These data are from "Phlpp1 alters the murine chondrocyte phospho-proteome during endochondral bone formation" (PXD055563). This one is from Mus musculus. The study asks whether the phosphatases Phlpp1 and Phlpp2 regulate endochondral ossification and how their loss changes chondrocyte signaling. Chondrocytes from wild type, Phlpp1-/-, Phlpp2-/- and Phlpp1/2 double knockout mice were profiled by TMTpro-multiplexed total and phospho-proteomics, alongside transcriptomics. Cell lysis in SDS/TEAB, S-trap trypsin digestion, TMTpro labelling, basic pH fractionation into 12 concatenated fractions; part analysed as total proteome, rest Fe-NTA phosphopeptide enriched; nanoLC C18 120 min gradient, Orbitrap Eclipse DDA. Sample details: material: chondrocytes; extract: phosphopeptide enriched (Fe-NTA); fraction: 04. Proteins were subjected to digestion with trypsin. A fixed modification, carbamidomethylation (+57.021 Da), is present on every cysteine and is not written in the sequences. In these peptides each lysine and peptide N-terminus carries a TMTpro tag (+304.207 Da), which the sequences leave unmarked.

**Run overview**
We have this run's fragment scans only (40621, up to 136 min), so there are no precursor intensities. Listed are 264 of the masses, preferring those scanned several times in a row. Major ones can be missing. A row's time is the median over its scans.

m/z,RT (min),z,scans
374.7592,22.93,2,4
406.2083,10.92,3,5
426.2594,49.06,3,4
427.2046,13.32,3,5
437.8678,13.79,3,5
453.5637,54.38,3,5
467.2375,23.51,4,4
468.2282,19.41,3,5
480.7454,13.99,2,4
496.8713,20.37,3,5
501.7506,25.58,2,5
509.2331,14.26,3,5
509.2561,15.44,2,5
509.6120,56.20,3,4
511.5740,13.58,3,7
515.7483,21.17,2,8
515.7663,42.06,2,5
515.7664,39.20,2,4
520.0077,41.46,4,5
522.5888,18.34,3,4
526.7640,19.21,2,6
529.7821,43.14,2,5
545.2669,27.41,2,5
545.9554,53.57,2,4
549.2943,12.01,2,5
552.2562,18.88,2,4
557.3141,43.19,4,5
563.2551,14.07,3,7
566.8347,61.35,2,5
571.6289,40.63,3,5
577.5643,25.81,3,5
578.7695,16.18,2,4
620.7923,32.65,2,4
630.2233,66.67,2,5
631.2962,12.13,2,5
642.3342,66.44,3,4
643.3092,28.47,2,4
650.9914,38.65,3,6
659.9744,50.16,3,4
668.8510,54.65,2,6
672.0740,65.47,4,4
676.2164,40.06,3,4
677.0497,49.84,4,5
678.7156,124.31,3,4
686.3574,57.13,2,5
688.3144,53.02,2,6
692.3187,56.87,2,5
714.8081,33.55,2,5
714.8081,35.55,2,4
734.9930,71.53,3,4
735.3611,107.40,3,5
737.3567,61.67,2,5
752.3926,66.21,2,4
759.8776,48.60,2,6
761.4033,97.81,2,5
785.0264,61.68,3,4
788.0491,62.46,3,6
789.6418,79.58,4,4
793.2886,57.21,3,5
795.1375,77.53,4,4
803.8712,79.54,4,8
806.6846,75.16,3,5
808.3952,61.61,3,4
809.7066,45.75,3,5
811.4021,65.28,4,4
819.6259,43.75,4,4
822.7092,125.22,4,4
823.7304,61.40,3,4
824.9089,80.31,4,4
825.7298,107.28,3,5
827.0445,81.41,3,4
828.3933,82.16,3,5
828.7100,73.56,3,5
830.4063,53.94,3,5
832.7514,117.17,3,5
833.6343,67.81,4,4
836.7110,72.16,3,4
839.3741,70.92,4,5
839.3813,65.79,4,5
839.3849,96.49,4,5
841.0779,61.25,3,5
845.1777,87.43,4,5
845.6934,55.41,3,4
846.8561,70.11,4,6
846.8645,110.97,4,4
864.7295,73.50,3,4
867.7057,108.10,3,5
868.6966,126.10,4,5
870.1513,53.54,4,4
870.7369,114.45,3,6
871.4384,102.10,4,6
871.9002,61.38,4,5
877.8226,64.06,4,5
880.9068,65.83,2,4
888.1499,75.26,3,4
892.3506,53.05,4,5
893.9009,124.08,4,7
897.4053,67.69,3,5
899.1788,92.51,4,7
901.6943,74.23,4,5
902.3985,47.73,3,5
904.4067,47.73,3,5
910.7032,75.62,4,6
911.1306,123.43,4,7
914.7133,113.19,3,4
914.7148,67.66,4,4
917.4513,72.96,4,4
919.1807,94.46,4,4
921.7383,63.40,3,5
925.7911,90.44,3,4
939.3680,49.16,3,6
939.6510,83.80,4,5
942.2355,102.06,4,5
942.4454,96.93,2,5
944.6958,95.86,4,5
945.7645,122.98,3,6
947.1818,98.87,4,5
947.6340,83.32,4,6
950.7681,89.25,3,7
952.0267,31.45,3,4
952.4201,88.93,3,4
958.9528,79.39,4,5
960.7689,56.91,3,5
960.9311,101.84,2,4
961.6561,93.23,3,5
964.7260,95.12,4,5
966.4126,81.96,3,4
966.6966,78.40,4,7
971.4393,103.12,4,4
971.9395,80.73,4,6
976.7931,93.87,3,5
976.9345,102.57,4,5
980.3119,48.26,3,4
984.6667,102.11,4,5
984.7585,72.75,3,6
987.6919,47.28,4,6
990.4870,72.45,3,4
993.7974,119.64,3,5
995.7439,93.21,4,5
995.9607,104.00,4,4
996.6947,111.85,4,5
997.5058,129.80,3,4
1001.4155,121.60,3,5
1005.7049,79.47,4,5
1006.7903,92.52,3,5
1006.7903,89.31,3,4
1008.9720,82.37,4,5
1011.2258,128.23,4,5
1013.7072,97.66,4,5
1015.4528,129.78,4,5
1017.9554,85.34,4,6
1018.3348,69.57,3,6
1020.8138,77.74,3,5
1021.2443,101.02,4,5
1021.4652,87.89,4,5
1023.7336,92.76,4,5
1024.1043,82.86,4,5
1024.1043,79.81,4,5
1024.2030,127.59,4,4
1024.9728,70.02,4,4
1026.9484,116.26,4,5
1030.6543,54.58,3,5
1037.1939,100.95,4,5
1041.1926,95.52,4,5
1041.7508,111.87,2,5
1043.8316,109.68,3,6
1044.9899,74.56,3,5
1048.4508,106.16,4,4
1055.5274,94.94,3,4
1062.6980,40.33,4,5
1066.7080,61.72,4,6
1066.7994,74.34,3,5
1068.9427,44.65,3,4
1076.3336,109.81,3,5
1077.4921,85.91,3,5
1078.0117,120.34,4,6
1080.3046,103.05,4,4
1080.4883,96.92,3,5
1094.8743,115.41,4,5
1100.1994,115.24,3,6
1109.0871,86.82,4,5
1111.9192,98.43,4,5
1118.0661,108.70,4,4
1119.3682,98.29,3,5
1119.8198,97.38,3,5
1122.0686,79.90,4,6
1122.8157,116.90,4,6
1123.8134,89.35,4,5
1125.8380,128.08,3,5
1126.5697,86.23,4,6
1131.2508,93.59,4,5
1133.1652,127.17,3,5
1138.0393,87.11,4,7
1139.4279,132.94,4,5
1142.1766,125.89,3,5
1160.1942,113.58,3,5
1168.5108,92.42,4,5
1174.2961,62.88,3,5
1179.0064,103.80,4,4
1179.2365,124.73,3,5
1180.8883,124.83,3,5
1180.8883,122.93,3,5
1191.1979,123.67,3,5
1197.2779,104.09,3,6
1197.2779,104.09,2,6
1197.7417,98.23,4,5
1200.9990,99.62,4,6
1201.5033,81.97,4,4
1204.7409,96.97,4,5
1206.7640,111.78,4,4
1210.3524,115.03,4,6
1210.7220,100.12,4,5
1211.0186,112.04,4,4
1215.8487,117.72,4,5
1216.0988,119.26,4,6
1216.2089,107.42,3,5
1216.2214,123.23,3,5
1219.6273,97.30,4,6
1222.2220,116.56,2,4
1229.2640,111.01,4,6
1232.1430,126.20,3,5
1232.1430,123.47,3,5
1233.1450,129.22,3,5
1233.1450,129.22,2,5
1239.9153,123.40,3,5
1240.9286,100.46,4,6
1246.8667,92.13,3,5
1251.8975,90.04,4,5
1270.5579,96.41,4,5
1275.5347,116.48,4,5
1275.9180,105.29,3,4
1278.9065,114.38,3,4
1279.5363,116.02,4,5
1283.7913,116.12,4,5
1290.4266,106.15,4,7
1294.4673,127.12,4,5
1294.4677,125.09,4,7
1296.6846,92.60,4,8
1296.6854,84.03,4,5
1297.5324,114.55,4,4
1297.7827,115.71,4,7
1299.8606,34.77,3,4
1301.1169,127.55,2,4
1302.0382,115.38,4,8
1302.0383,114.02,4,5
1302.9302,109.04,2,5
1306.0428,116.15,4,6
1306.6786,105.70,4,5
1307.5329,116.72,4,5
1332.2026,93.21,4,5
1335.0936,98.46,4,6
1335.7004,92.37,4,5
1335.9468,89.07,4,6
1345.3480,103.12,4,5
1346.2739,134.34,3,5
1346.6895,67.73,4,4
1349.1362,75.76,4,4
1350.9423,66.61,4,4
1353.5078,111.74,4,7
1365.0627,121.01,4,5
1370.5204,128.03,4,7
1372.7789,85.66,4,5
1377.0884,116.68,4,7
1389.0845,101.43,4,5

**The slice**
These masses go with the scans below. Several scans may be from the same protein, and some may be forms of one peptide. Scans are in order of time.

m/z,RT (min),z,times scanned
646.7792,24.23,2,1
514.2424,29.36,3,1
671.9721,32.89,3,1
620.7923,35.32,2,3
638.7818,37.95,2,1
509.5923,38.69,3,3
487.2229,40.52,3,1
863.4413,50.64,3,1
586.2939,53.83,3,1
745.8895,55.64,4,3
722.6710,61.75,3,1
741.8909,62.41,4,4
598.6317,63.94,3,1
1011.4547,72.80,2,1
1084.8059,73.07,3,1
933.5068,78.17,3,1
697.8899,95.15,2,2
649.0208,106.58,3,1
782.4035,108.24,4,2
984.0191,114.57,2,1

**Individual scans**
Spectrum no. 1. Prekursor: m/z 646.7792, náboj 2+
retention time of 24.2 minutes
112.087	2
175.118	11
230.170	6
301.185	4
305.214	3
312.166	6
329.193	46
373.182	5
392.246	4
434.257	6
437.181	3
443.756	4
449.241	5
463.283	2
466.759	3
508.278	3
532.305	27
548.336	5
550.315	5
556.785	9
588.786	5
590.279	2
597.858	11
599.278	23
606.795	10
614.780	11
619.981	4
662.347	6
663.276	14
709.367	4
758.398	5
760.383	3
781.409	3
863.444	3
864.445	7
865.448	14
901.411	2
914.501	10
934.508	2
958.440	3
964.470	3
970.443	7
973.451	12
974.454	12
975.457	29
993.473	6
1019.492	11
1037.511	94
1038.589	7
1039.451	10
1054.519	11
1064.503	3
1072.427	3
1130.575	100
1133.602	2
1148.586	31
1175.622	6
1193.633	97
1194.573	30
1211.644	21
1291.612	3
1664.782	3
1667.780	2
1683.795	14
ID: SAS(ph)PERM(ox)D
Est. probability: 90%
Fragment ions:
- 532.305: b3-H3PO4
- 599.278: y5-CH4SO
- 663.276: y5
- 614.780: p-CH4SO++
- 914.501: b6-H3PO4
- 373.182: y3-CH4SO
- 758.398: b5-H3PO4
- 392.246: b1
- 305.214: intact tag
- 437.181: y3
- 463.283: b2
- 112.087: immonium R-NH3

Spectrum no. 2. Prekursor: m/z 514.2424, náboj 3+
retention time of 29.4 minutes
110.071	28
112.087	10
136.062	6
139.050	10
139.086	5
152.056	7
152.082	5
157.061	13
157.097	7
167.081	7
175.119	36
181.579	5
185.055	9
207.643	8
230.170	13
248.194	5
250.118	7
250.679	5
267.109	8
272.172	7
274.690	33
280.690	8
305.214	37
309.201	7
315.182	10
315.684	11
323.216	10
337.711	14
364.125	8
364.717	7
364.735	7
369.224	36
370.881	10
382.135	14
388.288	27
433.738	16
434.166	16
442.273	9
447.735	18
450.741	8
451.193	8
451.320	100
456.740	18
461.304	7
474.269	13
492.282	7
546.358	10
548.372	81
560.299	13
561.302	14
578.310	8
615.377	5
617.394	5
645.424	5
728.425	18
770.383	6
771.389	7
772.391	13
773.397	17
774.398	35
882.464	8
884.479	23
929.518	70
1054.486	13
ID: unknown

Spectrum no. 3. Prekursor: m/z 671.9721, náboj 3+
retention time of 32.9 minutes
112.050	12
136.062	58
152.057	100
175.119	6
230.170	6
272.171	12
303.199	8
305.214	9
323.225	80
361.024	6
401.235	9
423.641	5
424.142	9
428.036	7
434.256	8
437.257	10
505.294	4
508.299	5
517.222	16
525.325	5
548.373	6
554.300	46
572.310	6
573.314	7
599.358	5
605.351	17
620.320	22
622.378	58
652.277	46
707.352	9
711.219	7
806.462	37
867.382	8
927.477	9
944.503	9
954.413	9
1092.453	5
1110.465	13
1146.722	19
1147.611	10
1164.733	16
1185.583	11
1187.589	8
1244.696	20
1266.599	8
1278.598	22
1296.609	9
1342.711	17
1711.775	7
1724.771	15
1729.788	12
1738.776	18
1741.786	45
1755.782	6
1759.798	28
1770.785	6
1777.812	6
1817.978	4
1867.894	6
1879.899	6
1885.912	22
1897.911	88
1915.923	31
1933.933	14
ID: EADSCSSS(ph)PSPPRPR
Est. probability: 80%
Competing matches: EADSCSS(ph)SPSPPRPR 10%; EADSCSSSPS(ph)PPRPR 5%
These differ only in where the modification sits.
Fragment ions (best match):
- 622.378: y5
- 806.462: y7
- 620.320: b3
- 605.351: y5-NH3
- 1110.465: b8-H3PO4
- 272.171: y2
- 707.352: b4
- 305.214: intact tag
- 954.413: b6
- 1296.609: y12-H3PO4
- 434.256: b1
- 867.382: b5
- 175.119: y1
- 525.325: y4
- 508.299: y4-NH3
- 505.294: b2

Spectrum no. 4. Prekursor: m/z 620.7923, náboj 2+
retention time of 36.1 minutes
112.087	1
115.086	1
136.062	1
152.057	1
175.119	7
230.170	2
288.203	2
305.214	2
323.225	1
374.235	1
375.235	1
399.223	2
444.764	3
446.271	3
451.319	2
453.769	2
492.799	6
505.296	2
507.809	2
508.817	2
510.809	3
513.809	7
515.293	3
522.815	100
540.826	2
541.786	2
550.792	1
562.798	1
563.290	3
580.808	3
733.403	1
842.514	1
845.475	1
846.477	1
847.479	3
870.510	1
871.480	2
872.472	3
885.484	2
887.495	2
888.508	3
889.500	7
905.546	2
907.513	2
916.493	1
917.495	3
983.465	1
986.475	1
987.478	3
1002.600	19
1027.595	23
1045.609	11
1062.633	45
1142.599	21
ID: S(ph)RS(ph)ASLR
Est. probability: 90%
Fragment ions:
- 175.119: y1
- 515.293: y5-H3PO4
- 446.271: y4
- 305.214: intact tag
- 288.203: y2
- 375.235: y3
- 112.087: immonium R-NH3

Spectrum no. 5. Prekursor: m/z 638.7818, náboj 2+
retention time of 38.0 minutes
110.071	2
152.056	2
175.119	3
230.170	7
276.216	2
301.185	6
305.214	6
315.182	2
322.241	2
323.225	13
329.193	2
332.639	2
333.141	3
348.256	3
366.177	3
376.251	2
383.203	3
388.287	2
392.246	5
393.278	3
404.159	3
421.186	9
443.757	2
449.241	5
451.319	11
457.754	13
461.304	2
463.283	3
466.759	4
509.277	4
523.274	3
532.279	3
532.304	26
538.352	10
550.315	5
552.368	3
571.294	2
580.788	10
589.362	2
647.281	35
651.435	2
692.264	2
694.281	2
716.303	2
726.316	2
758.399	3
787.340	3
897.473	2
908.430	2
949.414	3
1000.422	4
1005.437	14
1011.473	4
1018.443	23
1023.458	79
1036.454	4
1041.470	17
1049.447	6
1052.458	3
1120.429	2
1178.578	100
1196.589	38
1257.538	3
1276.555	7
Compared with scan 1, this peptide measures about 15.99 Da lighter. Shared peaks include scan 1's b1 and b2. Shifted by that mass: that scan's y3 to 421.186, y5 to 647.281.
ID: SAS(ph)PERMD
Est. probability: 99%
Fragment ions:
- 647.281: y5
- 532.304: b3-H3PO4
- 457.754: b6-H3PO4++
- 421.186: y3
- 1276.555: p
- 305.214: intact tag
- 392.246: b1
- 523.274: b7-H3PO4++
- 758.399: b5-H3PO4
- 463.283: b2
- 404.159: y3-NH3
- 787.340: y7-H3PO4
- 716.303: y6-H3PO4

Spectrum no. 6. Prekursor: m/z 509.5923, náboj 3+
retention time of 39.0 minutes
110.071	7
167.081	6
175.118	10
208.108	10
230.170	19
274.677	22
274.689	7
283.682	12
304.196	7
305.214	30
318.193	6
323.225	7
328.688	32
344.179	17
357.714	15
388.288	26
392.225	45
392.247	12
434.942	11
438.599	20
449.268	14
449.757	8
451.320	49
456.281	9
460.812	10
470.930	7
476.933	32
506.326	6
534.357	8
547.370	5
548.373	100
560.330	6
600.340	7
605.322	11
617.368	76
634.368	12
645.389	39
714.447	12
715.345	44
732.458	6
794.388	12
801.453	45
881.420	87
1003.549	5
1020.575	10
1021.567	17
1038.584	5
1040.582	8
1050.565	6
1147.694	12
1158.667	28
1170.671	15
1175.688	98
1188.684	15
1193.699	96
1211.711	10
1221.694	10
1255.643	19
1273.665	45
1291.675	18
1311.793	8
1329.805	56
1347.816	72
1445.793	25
ID: SRS(ph)PS(ph)PK
Est. probability: 99%
Fragment ions:
- 548.373: y2
- 881.420: b5-H3PO4
- 617.368: b3-H3PO4
- 451.320: y1
- 715.345: b3
- 476.933: p-H3PO4+++
- 305.214: intact tag
- 274.677: b2++
- 357.714: b4-H3PO4++
- 794.388: b4-H2O
- 714.447: y4-H3PO4
- 392.247: b1
- 274.689: y2++

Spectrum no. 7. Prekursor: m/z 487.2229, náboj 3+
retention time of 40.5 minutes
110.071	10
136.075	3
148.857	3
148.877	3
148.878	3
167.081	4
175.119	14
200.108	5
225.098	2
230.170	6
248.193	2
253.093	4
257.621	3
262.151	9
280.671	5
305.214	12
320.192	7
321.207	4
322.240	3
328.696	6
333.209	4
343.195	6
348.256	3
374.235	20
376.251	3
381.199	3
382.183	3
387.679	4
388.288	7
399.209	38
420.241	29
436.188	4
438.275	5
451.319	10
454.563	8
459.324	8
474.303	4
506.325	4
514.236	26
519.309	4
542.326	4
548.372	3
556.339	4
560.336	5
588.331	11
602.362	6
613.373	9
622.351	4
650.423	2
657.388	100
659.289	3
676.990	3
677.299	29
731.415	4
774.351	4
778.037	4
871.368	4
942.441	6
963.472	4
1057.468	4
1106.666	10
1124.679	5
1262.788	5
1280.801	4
ID: DVS(ph)PYDHSR
Est. probability: 99%
Fragment ions:
- 399.209: y3
- 677.299: y5
- 420.241: b1
- 514.236: y4
- 175.119: y1
- 305.214: intact tag
- 588.331: b3-H3PO4
- 110.071: immonium H
- 262.151: y2
- 454.563: p-H3PO4+++
- 942.441: y8-H3PO4
- 200.108: y3++
- 387.679: y6++
- 774.351: y6
- 253.093: int DH
- 519.309: b2
- 963.472: b6-H3PO4
- 136.075: immonium Y
- 659.289: y5-H2O
- 382.183: y3-NH3
- 257.621: y4++
- 381.199: y3-H2O
- 225.098: int HS

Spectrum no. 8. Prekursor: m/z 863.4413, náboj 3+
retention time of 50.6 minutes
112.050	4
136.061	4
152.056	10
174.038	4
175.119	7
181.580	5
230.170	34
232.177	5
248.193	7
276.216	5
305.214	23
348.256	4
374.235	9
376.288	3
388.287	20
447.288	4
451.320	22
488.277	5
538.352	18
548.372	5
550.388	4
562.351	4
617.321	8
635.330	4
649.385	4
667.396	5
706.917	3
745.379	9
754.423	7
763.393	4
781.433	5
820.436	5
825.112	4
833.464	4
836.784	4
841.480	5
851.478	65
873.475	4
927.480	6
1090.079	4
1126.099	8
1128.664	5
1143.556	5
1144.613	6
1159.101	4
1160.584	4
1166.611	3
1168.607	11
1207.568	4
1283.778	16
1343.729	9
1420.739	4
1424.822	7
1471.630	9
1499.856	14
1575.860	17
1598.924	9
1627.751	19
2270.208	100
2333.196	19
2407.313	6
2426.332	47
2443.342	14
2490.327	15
ID: S(ph)NEQM(ox)VSEKPSESK
Est. probability: 99%
Fragment ions:
- 851.478: y5
- 305.214: intact tag
- 451.320: y1
- 538.352: y2
- 1283.778: y6
- 1499.856: y8
- 745.379: b4-H3PO4
- 1598.924: y9
- 617.321: b3-H3PO4
- 754.423: y4
- 667.396: y3
- 841.480: y10-CH4SO++
- 820.436: b9-H3PO4++
- 488.277: b2-H3PO4
- 649.385: y3-H2O
- 833.464: y5-H2O
- 1207.568: b8-H3PO4
- 873.475: y10++
- 706.917: y7++

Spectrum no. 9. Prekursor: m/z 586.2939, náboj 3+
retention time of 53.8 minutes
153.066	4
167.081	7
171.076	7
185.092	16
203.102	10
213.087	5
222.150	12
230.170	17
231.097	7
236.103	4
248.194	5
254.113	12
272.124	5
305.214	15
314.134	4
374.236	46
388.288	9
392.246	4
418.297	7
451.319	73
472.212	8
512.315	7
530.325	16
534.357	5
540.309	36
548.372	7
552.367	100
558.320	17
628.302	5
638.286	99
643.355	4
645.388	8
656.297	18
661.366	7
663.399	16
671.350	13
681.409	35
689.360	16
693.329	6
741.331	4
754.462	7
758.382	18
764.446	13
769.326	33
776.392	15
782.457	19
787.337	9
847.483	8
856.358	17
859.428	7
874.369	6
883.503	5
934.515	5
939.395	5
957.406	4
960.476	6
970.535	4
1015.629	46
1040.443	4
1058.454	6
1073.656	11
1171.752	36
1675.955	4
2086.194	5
ID: S(ph)PSMSTTETK
Est. probability: 99%
Fragment ions:
- 552.367: y2
- 638.286: b3-H2O
- 451.319: y1
- 681.409: y3
- 769.326: b4-H2O
- 782.457: y4
- 656.297: b3
- 856.358: b5-H2O
- 558.320: b3-H3PO4
- 689.360: b4-H3PO4
- 663.399: y3-H2O
- 185.092: int PS
- 305.214: intact tag
- 776.392: b5-H3PO4
- 764.446: y4-H2O
- 203.102: int TT
- 787.337: b4
- 472.212: b1
- 231.097: int TE
- 167.081: int PS-H2O
- 1058.454: b7-H2O
- 874.369: b5
- 883.503: y5
- 534.357: y2-H2O
- 628.302: a3
- 213.087: int TE-H2O
- 957.406: b6-H2O
- 970.535: y6

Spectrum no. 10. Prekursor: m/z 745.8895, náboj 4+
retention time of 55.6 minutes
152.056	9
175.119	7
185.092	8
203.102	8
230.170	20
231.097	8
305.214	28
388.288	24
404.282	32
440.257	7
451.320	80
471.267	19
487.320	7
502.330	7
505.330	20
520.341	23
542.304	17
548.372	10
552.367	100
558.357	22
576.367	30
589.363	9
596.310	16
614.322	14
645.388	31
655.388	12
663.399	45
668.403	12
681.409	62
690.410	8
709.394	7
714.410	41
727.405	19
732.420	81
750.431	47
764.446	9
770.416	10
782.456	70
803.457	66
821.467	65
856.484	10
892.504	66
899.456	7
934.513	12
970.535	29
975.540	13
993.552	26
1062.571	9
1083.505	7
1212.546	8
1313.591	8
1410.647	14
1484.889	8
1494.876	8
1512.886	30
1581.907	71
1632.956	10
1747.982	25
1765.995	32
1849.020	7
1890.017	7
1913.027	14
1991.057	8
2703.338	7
Relative to scan 9, the neutral mass is about 1223.67 Da heavier. Shared peaks include that scan's y1, y2, y3, y4 and y6.
ID: VTASSAATSKS(ph)PSM(ox)STTETK
Est. probability: 60%
Competing matches: VTASSAATSKSPS(ph)M(ox)STTETK 30%
These differ only in where the modification sits.
Fragment ions (best match):
- 552.367: y2
- 732.420: b5-H2O
- 451.320: y1
- 1581.907: b11-H3PO4
- 782.456: y4
- 803.457: b6-H2O
- 892.504: b7
- 821.467: b6
- 681.409: y3
- 750.431: b5
- 663.399: b4
- 1765.995: b13-H3PO4
- 404.282: b1
- 645.388: b4-H2O
- 576.367: b3
- 1512.886: b10
- 970.535: y6
- 305.214: intact tag
- 993.552: b8
- 520.341: int SK
- 558.357: b3-H2O
- 505.330: b2
- 1913.027: b14-H3PO4
- 975.540: b8-H2O
- 548.372: a3
- 1062.571: b9-H2O
- 764.446: y4-H2O
- 185.092: int PS
- 1494.876: b10-H2O
- 203.102: int TT
- 1484.889: a10
- 1991.057: y13-H3PO4
- 231.097: int TE
- 1890.017: y12-H3PO4
- 487.320: b2-H2O
- 502.330: int SK-H2O

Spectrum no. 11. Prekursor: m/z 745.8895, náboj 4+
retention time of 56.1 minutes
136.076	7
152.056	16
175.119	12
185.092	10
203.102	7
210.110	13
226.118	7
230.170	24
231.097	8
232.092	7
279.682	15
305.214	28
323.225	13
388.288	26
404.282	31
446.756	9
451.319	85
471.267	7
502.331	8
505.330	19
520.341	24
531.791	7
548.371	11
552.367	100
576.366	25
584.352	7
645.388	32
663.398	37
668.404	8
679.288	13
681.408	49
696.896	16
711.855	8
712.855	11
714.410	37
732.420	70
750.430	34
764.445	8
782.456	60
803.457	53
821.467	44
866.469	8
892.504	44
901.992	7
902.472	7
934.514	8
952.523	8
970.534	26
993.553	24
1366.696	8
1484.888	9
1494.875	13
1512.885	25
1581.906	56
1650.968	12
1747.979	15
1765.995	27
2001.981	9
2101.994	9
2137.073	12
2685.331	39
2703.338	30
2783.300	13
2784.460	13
Relative to scan 9, the neutral mass is about 1223.67 Da heavier. Shared peaks include that scan's y1, y2, y3, y4 and y6.
ID: VTASSAATSKS(ph)PSM(ox)STTETK
Est. probability: 60%
Competing matches: VTASSAATSKSPS(ph)M(ox)STTETK 35%
These differ only in where the modification sits.
Fragment ions (best match):
- 552.367: y2
- 451.319: y1
- 732.420: b5-H2O
- 782.456: y4
- 1581.906: b11-H3PO4
- 803.457: b6-H2O
- 681.408: y3
- 821.467: b6
- 892.504: b7
- 663.398: b4
- 750.430: b5
- 645.388: b4-H2O
- 404.282: b1
- 305.214: intact tag
- 1765.995: b13-H3PO4
- 970.534: y6
- 576.366: b3
- 1512.885: b10
- 520.341: int SK
- 993.553: b8
- 505.330: b2
- 1494.875: b10-H2O
- 548.371: a3
- 185.092: int PS
- 1484.888: a10
- 952.523: y6-H2O
- 502.331: int SK-H2O
- 764.445: y4-H2O
- 231.097: int TE
- 203.102: int TT
- 901.992: y11-H3PO4++

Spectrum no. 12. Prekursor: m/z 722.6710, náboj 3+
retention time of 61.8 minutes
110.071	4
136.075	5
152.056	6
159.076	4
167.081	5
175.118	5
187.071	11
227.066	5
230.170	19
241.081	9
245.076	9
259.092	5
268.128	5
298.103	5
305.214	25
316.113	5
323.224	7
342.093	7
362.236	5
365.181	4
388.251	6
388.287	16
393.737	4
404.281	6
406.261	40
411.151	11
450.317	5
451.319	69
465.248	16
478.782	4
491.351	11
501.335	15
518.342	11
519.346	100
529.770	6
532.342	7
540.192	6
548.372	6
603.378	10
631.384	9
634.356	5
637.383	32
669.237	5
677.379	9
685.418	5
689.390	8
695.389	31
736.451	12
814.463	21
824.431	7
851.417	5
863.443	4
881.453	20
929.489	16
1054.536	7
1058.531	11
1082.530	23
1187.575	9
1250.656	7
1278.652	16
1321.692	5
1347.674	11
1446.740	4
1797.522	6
ID: TLPS(ph)EDEEGEEDK
Est. probability: 99%
Fragment ions:
- 519.346: b2
- 451.319: y1
- 406.261: b1
- 695.389: y3
- 305.214: intact tag
- 814.463: b5-H3PO4
- 881.453: y5
- 929.489: b6-H3PO4
- 501.335: b2-H2O
- 1058.531: b7-H3PO4
- 491.351: a2
- 187.071: int EG
- 1187.575: b8-H3PO4
- 677.379: y3-H2O
- 241.081: int EE-H2O
- 245.076: int ED
- 824.431: y4
- 685.418: b4-H3PO4
- 298.103: int EEG-H2O
- 316.113: int EEG
- 259.092: int EE
- 227.066: int ED-H2O
- 159.076: int EG-CO
- 863.443: y5-H2O

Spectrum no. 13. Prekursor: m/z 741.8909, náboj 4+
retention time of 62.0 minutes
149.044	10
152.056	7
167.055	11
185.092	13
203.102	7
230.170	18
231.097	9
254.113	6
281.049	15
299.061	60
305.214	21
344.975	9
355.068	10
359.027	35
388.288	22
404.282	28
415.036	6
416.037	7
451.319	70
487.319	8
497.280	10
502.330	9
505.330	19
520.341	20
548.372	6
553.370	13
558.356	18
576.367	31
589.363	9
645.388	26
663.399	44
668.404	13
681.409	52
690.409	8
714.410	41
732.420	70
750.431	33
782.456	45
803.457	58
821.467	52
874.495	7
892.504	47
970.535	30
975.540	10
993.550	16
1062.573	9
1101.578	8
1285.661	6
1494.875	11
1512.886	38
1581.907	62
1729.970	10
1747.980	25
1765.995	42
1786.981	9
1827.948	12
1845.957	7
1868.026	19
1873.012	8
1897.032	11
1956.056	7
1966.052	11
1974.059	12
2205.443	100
Compared with scan 9, this peptide measures about 1207.67 Da heavier. The peaks in common include that scan's y1, y3, y4 and y6.
ID: VTASSAATSKS(ph)PSMSTTETK
Est. probability: 85%
Competing matches: VTASSAATS(ph)KSPSMSTTETK 10%
These differ only in where the modification sits.
Fragment ions (best match):
- 451.319: y1
- 732.420: b5-H2O
- 1581.907: b11-H3PO4
- 803.457: b6-H2O
- 821.467: b6
- 681.409: y3
- 892.504: b7
- 782.456: y4
- 663.399: b4
- 1765.995: b13-H3PO4
- 1512.886: b10
- 750.431: b5
- 576.367: b3
- 970.535: y6
- 404.282: b1
- 645.388: b4-H2O
- 305.214: intact tag
- 520.341: int SK
- 505.330: b2
- 558.356: b3-H2O
- 993.550: b8
- 185.092: int PS
- 1494.875: b10-H2O
- 1897.032: b14-H3PO4
- 975.540: b8-H2O
- 1062.573: b9-H2O
- 231.097: int TE
- 502.330: int SK-H2O
- 1786.981: y11-H3PO4
- 1101.578: y7
- 487.319: b2-H2O
- 203.102: int TT
- 874.495: b7-H2O
- 1845.957: b13-H2O
- 1285.661: y9
- 548.372: a3

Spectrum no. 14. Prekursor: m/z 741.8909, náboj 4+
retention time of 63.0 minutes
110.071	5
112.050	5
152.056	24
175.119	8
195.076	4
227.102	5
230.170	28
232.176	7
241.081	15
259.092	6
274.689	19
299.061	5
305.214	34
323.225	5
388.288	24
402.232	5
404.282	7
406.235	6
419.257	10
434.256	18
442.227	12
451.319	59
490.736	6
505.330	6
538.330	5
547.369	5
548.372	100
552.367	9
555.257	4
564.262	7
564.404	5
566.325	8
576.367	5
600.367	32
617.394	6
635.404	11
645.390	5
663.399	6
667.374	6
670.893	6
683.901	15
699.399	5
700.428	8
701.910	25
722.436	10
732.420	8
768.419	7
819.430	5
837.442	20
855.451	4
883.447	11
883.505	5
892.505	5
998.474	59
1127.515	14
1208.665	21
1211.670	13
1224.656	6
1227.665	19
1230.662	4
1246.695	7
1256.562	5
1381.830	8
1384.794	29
ID: VTASSAATSKS(ph)PSMSTTETK
Est. probability: 30%
Competing matches: VTAS(ph)SAATSKSPSMSTTETK 15%; VTASSAATSKSPS(ph)MSTTETK 10%; VTASS(ph)AATSKSPSMSTTETK 10%
These differ only in where the modification sits.
Fragment ions (best match):
- 548.372: a3
- 451.319: y1
- 305.214: intact tag
- 635.404: a4
- 552.367: y2
- 732.420: b5-H2O
- 404.282: b1
- 663.399: b4
- 505.330: b2
- 645.390: b4-H2O
- 883.505: y5
- 576.367: b3
- 892.505: b7

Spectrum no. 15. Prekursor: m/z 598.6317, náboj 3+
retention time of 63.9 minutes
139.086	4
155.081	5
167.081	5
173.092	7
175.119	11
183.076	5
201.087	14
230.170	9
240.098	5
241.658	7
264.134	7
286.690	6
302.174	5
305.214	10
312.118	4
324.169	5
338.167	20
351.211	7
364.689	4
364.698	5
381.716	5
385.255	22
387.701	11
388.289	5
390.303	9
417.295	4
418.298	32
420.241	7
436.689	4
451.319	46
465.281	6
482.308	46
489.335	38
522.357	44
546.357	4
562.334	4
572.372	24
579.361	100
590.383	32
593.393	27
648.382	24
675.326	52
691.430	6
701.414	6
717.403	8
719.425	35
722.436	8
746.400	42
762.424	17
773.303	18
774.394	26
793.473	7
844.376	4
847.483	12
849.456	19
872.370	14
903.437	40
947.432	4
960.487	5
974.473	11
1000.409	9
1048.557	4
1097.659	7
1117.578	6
ID: DAS(ph)DVEAEAAK
Est. probability: 99%
Fragment ions:
- 675.326: b4-H3PO4
- 451.319: y1
- 522.357: y2
- 903.437: b6-H3PO4
- 593.393: y3
- 774.394: b5-H3PO4
- 773.303: b4
- 872.370: b5
- 974.473: b7-H3PO4
- 305.214: intact tag
- 722.436: y4
- 793.473: y5
- 420.241: b1
- 844.376: a5

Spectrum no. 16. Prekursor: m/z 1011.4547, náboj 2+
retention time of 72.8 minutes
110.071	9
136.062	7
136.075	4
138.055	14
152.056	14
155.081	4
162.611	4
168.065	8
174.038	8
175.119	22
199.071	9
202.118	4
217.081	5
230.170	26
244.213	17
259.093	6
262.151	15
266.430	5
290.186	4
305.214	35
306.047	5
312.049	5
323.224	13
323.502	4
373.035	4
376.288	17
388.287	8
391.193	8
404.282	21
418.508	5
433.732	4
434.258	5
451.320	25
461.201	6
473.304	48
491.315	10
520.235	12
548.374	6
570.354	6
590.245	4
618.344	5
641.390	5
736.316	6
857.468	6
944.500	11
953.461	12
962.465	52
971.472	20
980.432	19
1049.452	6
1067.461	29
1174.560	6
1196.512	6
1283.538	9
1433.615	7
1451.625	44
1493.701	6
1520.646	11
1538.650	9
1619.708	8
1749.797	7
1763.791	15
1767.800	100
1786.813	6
ID: VS(ph)PASESPFSEEESR
Est. probability: 99%
Fragment ions:
- 962.465: p-H3PO4++
- 473.304: b2-H3PO4
- 1451.625: y13
- 305.214: intact tag
- 1067.461: y9
- 175.119: y1
- 404.282: b1
- 980.432: y8
- 376.288: a1
- 262.151: y2
- 520.235: y4
- 944.500: b7-H3PO4
- 1520.646: y14-H3PO4
- 1283.538: y11
- 199.071: int SE-H2O
- 391.193: y3
- 1433.615: y13-H2O
- 1749.797: b14-H3PO4
- 736.316: y6
- 1049.452: y9-H2O
- 461.201: int ESPF
- 857.468: b6-H3PO4
- 259.093: int EE
- 570.354: b3-H3PO4
- 1196.512: y10
- 641.390: b4-H3PO4
- 217.081: int SE
- 590.245: y10-NH3++

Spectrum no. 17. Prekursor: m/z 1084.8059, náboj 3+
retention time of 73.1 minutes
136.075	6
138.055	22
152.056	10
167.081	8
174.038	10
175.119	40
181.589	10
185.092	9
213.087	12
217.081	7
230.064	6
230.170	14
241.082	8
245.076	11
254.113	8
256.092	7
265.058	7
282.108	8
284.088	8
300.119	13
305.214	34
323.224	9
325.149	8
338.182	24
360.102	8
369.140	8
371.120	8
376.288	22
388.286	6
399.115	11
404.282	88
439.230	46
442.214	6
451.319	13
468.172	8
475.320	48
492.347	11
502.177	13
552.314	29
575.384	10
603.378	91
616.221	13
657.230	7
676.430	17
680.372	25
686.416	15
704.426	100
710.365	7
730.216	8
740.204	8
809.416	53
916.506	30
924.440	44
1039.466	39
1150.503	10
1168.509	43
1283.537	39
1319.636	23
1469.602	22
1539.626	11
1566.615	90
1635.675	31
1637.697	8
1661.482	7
ID: VAQTPDSSDGGLS(ph)PSGEDEDDEQLTYR
Est. probability: 50%
Competing matches: VAQTPDSSDGGLSPS(ph)GEDEDDEQLTYR 45%
These differ only in where the modification sits.
Fragment ions (best match):
- 704.426: b4
- 603.378: b3
- 404.282: b1
- 809.416: y6
- 475.320: b2
- 439.230: y3
- 924.440: y7
- 1168.509: y9
- 175.119: y1
- 1039.466: y8
- 1283.537: y10
- 305.214: intact tag
- 1635.675: y14-H2O
- 916.506: b6
- 552.314: y4
- 680.372: y5
- 338.182: y2
- 1319.636: b11
- 376.288: a1
- 1469.602: y12
- 676.430: a4
- 686.416: b4-H2O
- 300.119: int PDS
- 502.177: int PDSSD
- 213.087: int PD
- 245.076: int ED
- 575.384: a3
- 1150.503: y9-H2O
- 185.092: int PS
- 282.108: int PDS-H2O
- 167.081: int PS-H2O
- 360.102: int DED
- 217.081: int ED-CO
- 265.058: int S(ph)P
- 136.075: immonium Y

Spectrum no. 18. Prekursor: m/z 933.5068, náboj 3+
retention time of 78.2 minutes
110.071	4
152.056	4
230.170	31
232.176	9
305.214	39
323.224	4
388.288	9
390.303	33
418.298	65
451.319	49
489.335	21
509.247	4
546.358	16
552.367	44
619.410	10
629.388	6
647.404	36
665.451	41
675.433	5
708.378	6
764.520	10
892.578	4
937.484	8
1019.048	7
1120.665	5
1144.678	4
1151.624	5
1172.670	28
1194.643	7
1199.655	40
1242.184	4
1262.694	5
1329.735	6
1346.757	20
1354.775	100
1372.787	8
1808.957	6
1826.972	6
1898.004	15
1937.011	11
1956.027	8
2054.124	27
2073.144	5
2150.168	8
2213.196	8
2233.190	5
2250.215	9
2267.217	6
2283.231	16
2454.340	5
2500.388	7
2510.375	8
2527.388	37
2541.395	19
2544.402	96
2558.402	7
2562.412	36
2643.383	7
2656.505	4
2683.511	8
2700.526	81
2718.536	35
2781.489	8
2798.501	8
ID: IAGTPGTGGRLS(ph)PENNQVLTK
Est. probability: 98%
Fragment ions:
- 1354.775: b12-H3PO4
- 418.298: b1
- 451.319: y1
- 552.367: y2
- 665.451: y3
- 305.214: intact tag
- 647.404: b4
- 390.303: a1
- 1172.670: b10
- 2054.124: y17-H3PO4
- 489.335: b2
- 1346.757: y9
- 546.358: b3
- 2283.231: y20-H3PO4
- 1937.011: b17-H3PO4
- 764.520: y4
- 619.410: a4
- 2250.215: b20-H3PO4
- 2798.501: p
- 629.388: b4-H2O
- 1808.957: b16-H3PO4
- 1329.735: y9-NH3
- 1120.665: y7
- 1144.678: a10
- 892.578: y5

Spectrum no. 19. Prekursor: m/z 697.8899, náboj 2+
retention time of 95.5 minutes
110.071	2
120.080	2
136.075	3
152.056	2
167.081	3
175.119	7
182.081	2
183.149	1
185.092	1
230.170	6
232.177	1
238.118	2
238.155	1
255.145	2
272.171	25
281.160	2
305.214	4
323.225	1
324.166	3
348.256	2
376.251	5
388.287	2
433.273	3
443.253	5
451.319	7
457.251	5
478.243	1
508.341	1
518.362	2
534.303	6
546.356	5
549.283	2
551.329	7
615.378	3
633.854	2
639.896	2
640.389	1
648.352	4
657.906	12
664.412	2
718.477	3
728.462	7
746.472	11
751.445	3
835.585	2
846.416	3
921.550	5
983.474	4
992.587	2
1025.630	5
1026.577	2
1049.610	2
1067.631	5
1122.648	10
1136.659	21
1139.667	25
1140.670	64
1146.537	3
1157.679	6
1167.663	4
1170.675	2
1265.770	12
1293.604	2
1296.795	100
ID: AGLSLPLS(ph)PR
Est. probability: 99%
Fragment ions:
- 272.171: y2
- 746.472: b5
- 551.329: y5-H3PO4
- 175.119: y1
- 728.462: b5-H2O
- 921.550: y9-H3PO4
- 376.251: b1
- 546.356: b3
- 1025.630: b8-H3PO4
- 305.214: intact tag
- 615.378: b4-H2O
- 718.477: a5
- 433.273: b2
- 751.445: y7-H3PO4
- 664.412: y6-H3PO4
- 255.145: y2-NH3
- 518.362: a3
- 348.256: a1

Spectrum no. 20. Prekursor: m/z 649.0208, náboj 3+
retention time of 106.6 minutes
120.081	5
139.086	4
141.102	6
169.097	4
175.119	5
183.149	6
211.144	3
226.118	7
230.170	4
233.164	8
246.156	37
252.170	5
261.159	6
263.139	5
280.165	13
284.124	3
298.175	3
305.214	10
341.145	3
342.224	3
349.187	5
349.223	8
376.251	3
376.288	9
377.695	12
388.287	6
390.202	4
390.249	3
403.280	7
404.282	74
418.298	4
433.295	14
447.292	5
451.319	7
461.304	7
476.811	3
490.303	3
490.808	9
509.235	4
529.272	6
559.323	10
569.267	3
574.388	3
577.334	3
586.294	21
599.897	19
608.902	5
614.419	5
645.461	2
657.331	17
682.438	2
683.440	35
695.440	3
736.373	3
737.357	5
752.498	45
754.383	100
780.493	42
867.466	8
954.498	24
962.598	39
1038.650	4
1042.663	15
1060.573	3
ID: VPLS(ph)PLSLPAGPADAR
Est. probability: 99%
Fragment ions:
- 754.383: y8
- 404.282: b1
- 780.493: b5-H3PO4
- 246.156: y2
- 683.440: b4-H3PO4
- 954.498: y10
- 586.294: y6
- 657.331: y7
- 280.165: int PLS-H2O
- 377.695: y8++
- 305.214: intact tag
- 376.288: a1
- 867.466: y9
- 226.118: int PAG
- 141.102: int PA-CO
- 529.272: y5
- 183.149: int PL-CO
- 175.119: y1
- 737.357: y8-NH3
- 614.419: b3
- 509.235: int PAGPAD
- 169.097: int PA
- 736.373: y8-H2O
- 1060.573: b7-H2O
- 569.267: y6-NH3
- 211.144: int PL
- 298.175: int PLS
- 284.124: int PAD
- 341.145: int GPAD

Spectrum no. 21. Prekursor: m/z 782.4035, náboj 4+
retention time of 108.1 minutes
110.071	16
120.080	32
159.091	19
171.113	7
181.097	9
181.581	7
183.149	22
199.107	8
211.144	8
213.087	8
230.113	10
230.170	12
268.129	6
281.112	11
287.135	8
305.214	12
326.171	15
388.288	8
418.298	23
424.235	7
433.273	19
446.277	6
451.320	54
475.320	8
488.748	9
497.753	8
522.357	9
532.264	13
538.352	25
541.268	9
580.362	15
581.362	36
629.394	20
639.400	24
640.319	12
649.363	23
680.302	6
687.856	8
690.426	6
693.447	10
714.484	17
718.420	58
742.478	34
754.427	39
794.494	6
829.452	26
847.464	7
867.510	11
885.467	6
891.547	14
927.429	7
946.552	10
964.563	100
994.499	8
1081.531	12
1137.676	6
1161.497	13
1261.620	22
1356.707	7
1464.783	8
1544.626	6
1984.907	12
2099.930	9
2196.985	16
ID: QFS(ph)PTM(ox)SPTLSSITQGVPLDTSK
Est. probability: 99%
Fragment ions:
- 964.563: y6
- 451.320: y1
- 754.427: y4
- 120.080: immonium F
- 538.352: y2
- 639.400: y3
- 649.363: b3-H3PO4
- 433.273: b1
- 326.171: int PLD
- 1161.497: b7-H2O
- 1081.531: b7-H3PO4
- 305.214: intact tag
- 867.510: y5
- 946.552: y6-H2O
- 994.499: b6-H3PO4
- 287.135: int TQG
- 847.464: b5-H3PO4
- 927.429: b5-H2O

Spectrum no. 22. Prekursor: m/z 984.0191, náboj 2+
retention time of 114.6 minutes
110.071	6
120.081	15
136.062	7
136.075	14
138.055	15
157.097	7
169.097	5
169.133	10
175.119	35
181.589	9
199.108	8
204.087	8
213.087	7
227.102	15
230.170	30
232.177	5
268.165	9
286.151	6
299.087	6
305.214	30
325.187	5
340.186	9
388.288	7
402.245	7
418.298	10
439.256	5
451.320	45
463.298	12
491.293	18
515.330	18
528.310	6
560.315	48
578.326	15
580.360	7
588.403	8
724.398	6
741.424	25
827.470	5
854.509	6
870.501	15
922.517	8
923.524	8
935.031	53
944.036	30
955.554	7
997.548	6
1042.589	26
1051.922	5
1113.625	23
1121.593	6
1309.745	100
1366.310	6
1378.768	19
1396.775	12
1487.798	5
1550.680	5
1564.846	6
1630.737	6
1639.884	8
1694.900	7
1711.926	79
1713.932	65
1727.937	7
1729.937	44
ID: WS(ph)PVASTLPELVQR
Est. probability: 99%
Fragment ions:
- 1309.745: y12
- 935.031: p-H3PO4++
- 560.315: b2-H3PO4
- 175.119: y1
- 305.214: intact tag
- 1042.589: y9
- 741.424: y6
- 1113.625: y10
- 1378.768: y13-H3PO4
- 491.293: b1
- 515.330: y4
- 463.298: a1
- 268.165: int PVA
- 340.186: int LPE
- 955.554: y8
- 402.245: y3
- 854.509: y7
- 724.398: y6-NH3
- 286.151: y2-NH3
- 827.470: b5-H3PO4
- 439.256: int PELV

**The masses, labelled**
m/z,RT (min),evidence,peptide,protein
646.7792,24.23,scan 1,SAS(ph)PERM(ox)D,Srsf7
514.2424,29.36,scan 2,unknown,-
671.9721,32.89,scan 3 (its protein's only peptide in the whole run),EADSCSSS(ph)PSPPRPR (site uncertain),Mmtag2 (rests on one peptide)
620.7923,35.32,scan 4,S(ph)RS(ph)ASLR,Srsf7
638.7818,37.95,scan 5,SAS(ph)PERMD,Srsf7
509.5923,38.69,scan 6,SRS(ph)PS(ph)PK,Srsf7
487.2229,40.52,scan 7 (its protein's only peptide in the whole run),DVS(ph)PYDHSR,Ptpn2 (rests on one peptide)
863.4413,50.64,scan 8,S(ph)NEQM(ox)VSEKPSESK,Cast
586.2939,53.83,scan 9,S(ph)PSMSTTETK,Cast
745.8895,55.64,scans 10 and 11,VTASSAATSKS(ph)PSM(ox)STTETK (site uncertain),Cast
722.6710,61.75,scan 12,TLPS(ph)EDEEGEEDK,Syne1 (or a close relative)
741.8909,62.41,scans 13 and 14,VTASSAATSKS(ph)PSMSTTETK (site uncertain),Cast
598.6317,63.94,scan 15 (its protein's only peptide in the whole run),DAS(ph)DVEAEAAK,Ankrd11 (rests on one peptide)
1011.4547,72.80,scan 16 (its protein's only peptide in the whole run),VS(ph)PASESPFSEEESR,Sybu (rests on one peptide)
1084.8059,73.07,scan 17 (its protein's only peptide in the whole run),VAQTPDSSDGGLS(ph)PSGEDEDDEQLTYR (site uncertain),Fbxo10 (rests on one peptide)
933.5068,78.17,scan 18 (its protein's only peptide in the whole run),IAGTPGTGGRLS(ph)PENNQVLTK,Taf12 (rests on one peptide)
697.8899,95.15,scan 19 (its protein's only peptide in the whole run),AGLSLPLS(ph)PR,Pth1r (rests on one peptide)
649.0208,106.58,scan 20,VPLS(ph)PLSLPAGPADAR,Crtc2
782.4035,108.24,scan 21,QFS(ph)PTM(ox)SPTLSSITQGVPLDTSK,Crtc2
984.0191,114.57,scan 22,WS(ph)PVASTLPELVQR,Dctn2

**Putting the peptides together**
- Scans 1, 4, 5 and 6: 3 peptides of Serine/arginine-rich splicing factor 7 (Srsf7, Q8BL97). These scans cover residues 200-206, 242-248 and 260-267 of its 267 residues.
- Scans 8, 9, 10, 11 and 13: 3 peptides of Calpastatin (Cast, P51125). These scans cover residues 71-90 and 165-178 of its 788 residues. Scan 14 may belong here too.
- Scans 20 and 21: 2 peptides of CREB-regulated transcription coactivator 2 (Crtc2, Q3U182). These scans cover residues 431-446 and 455-477 of its 692 residues.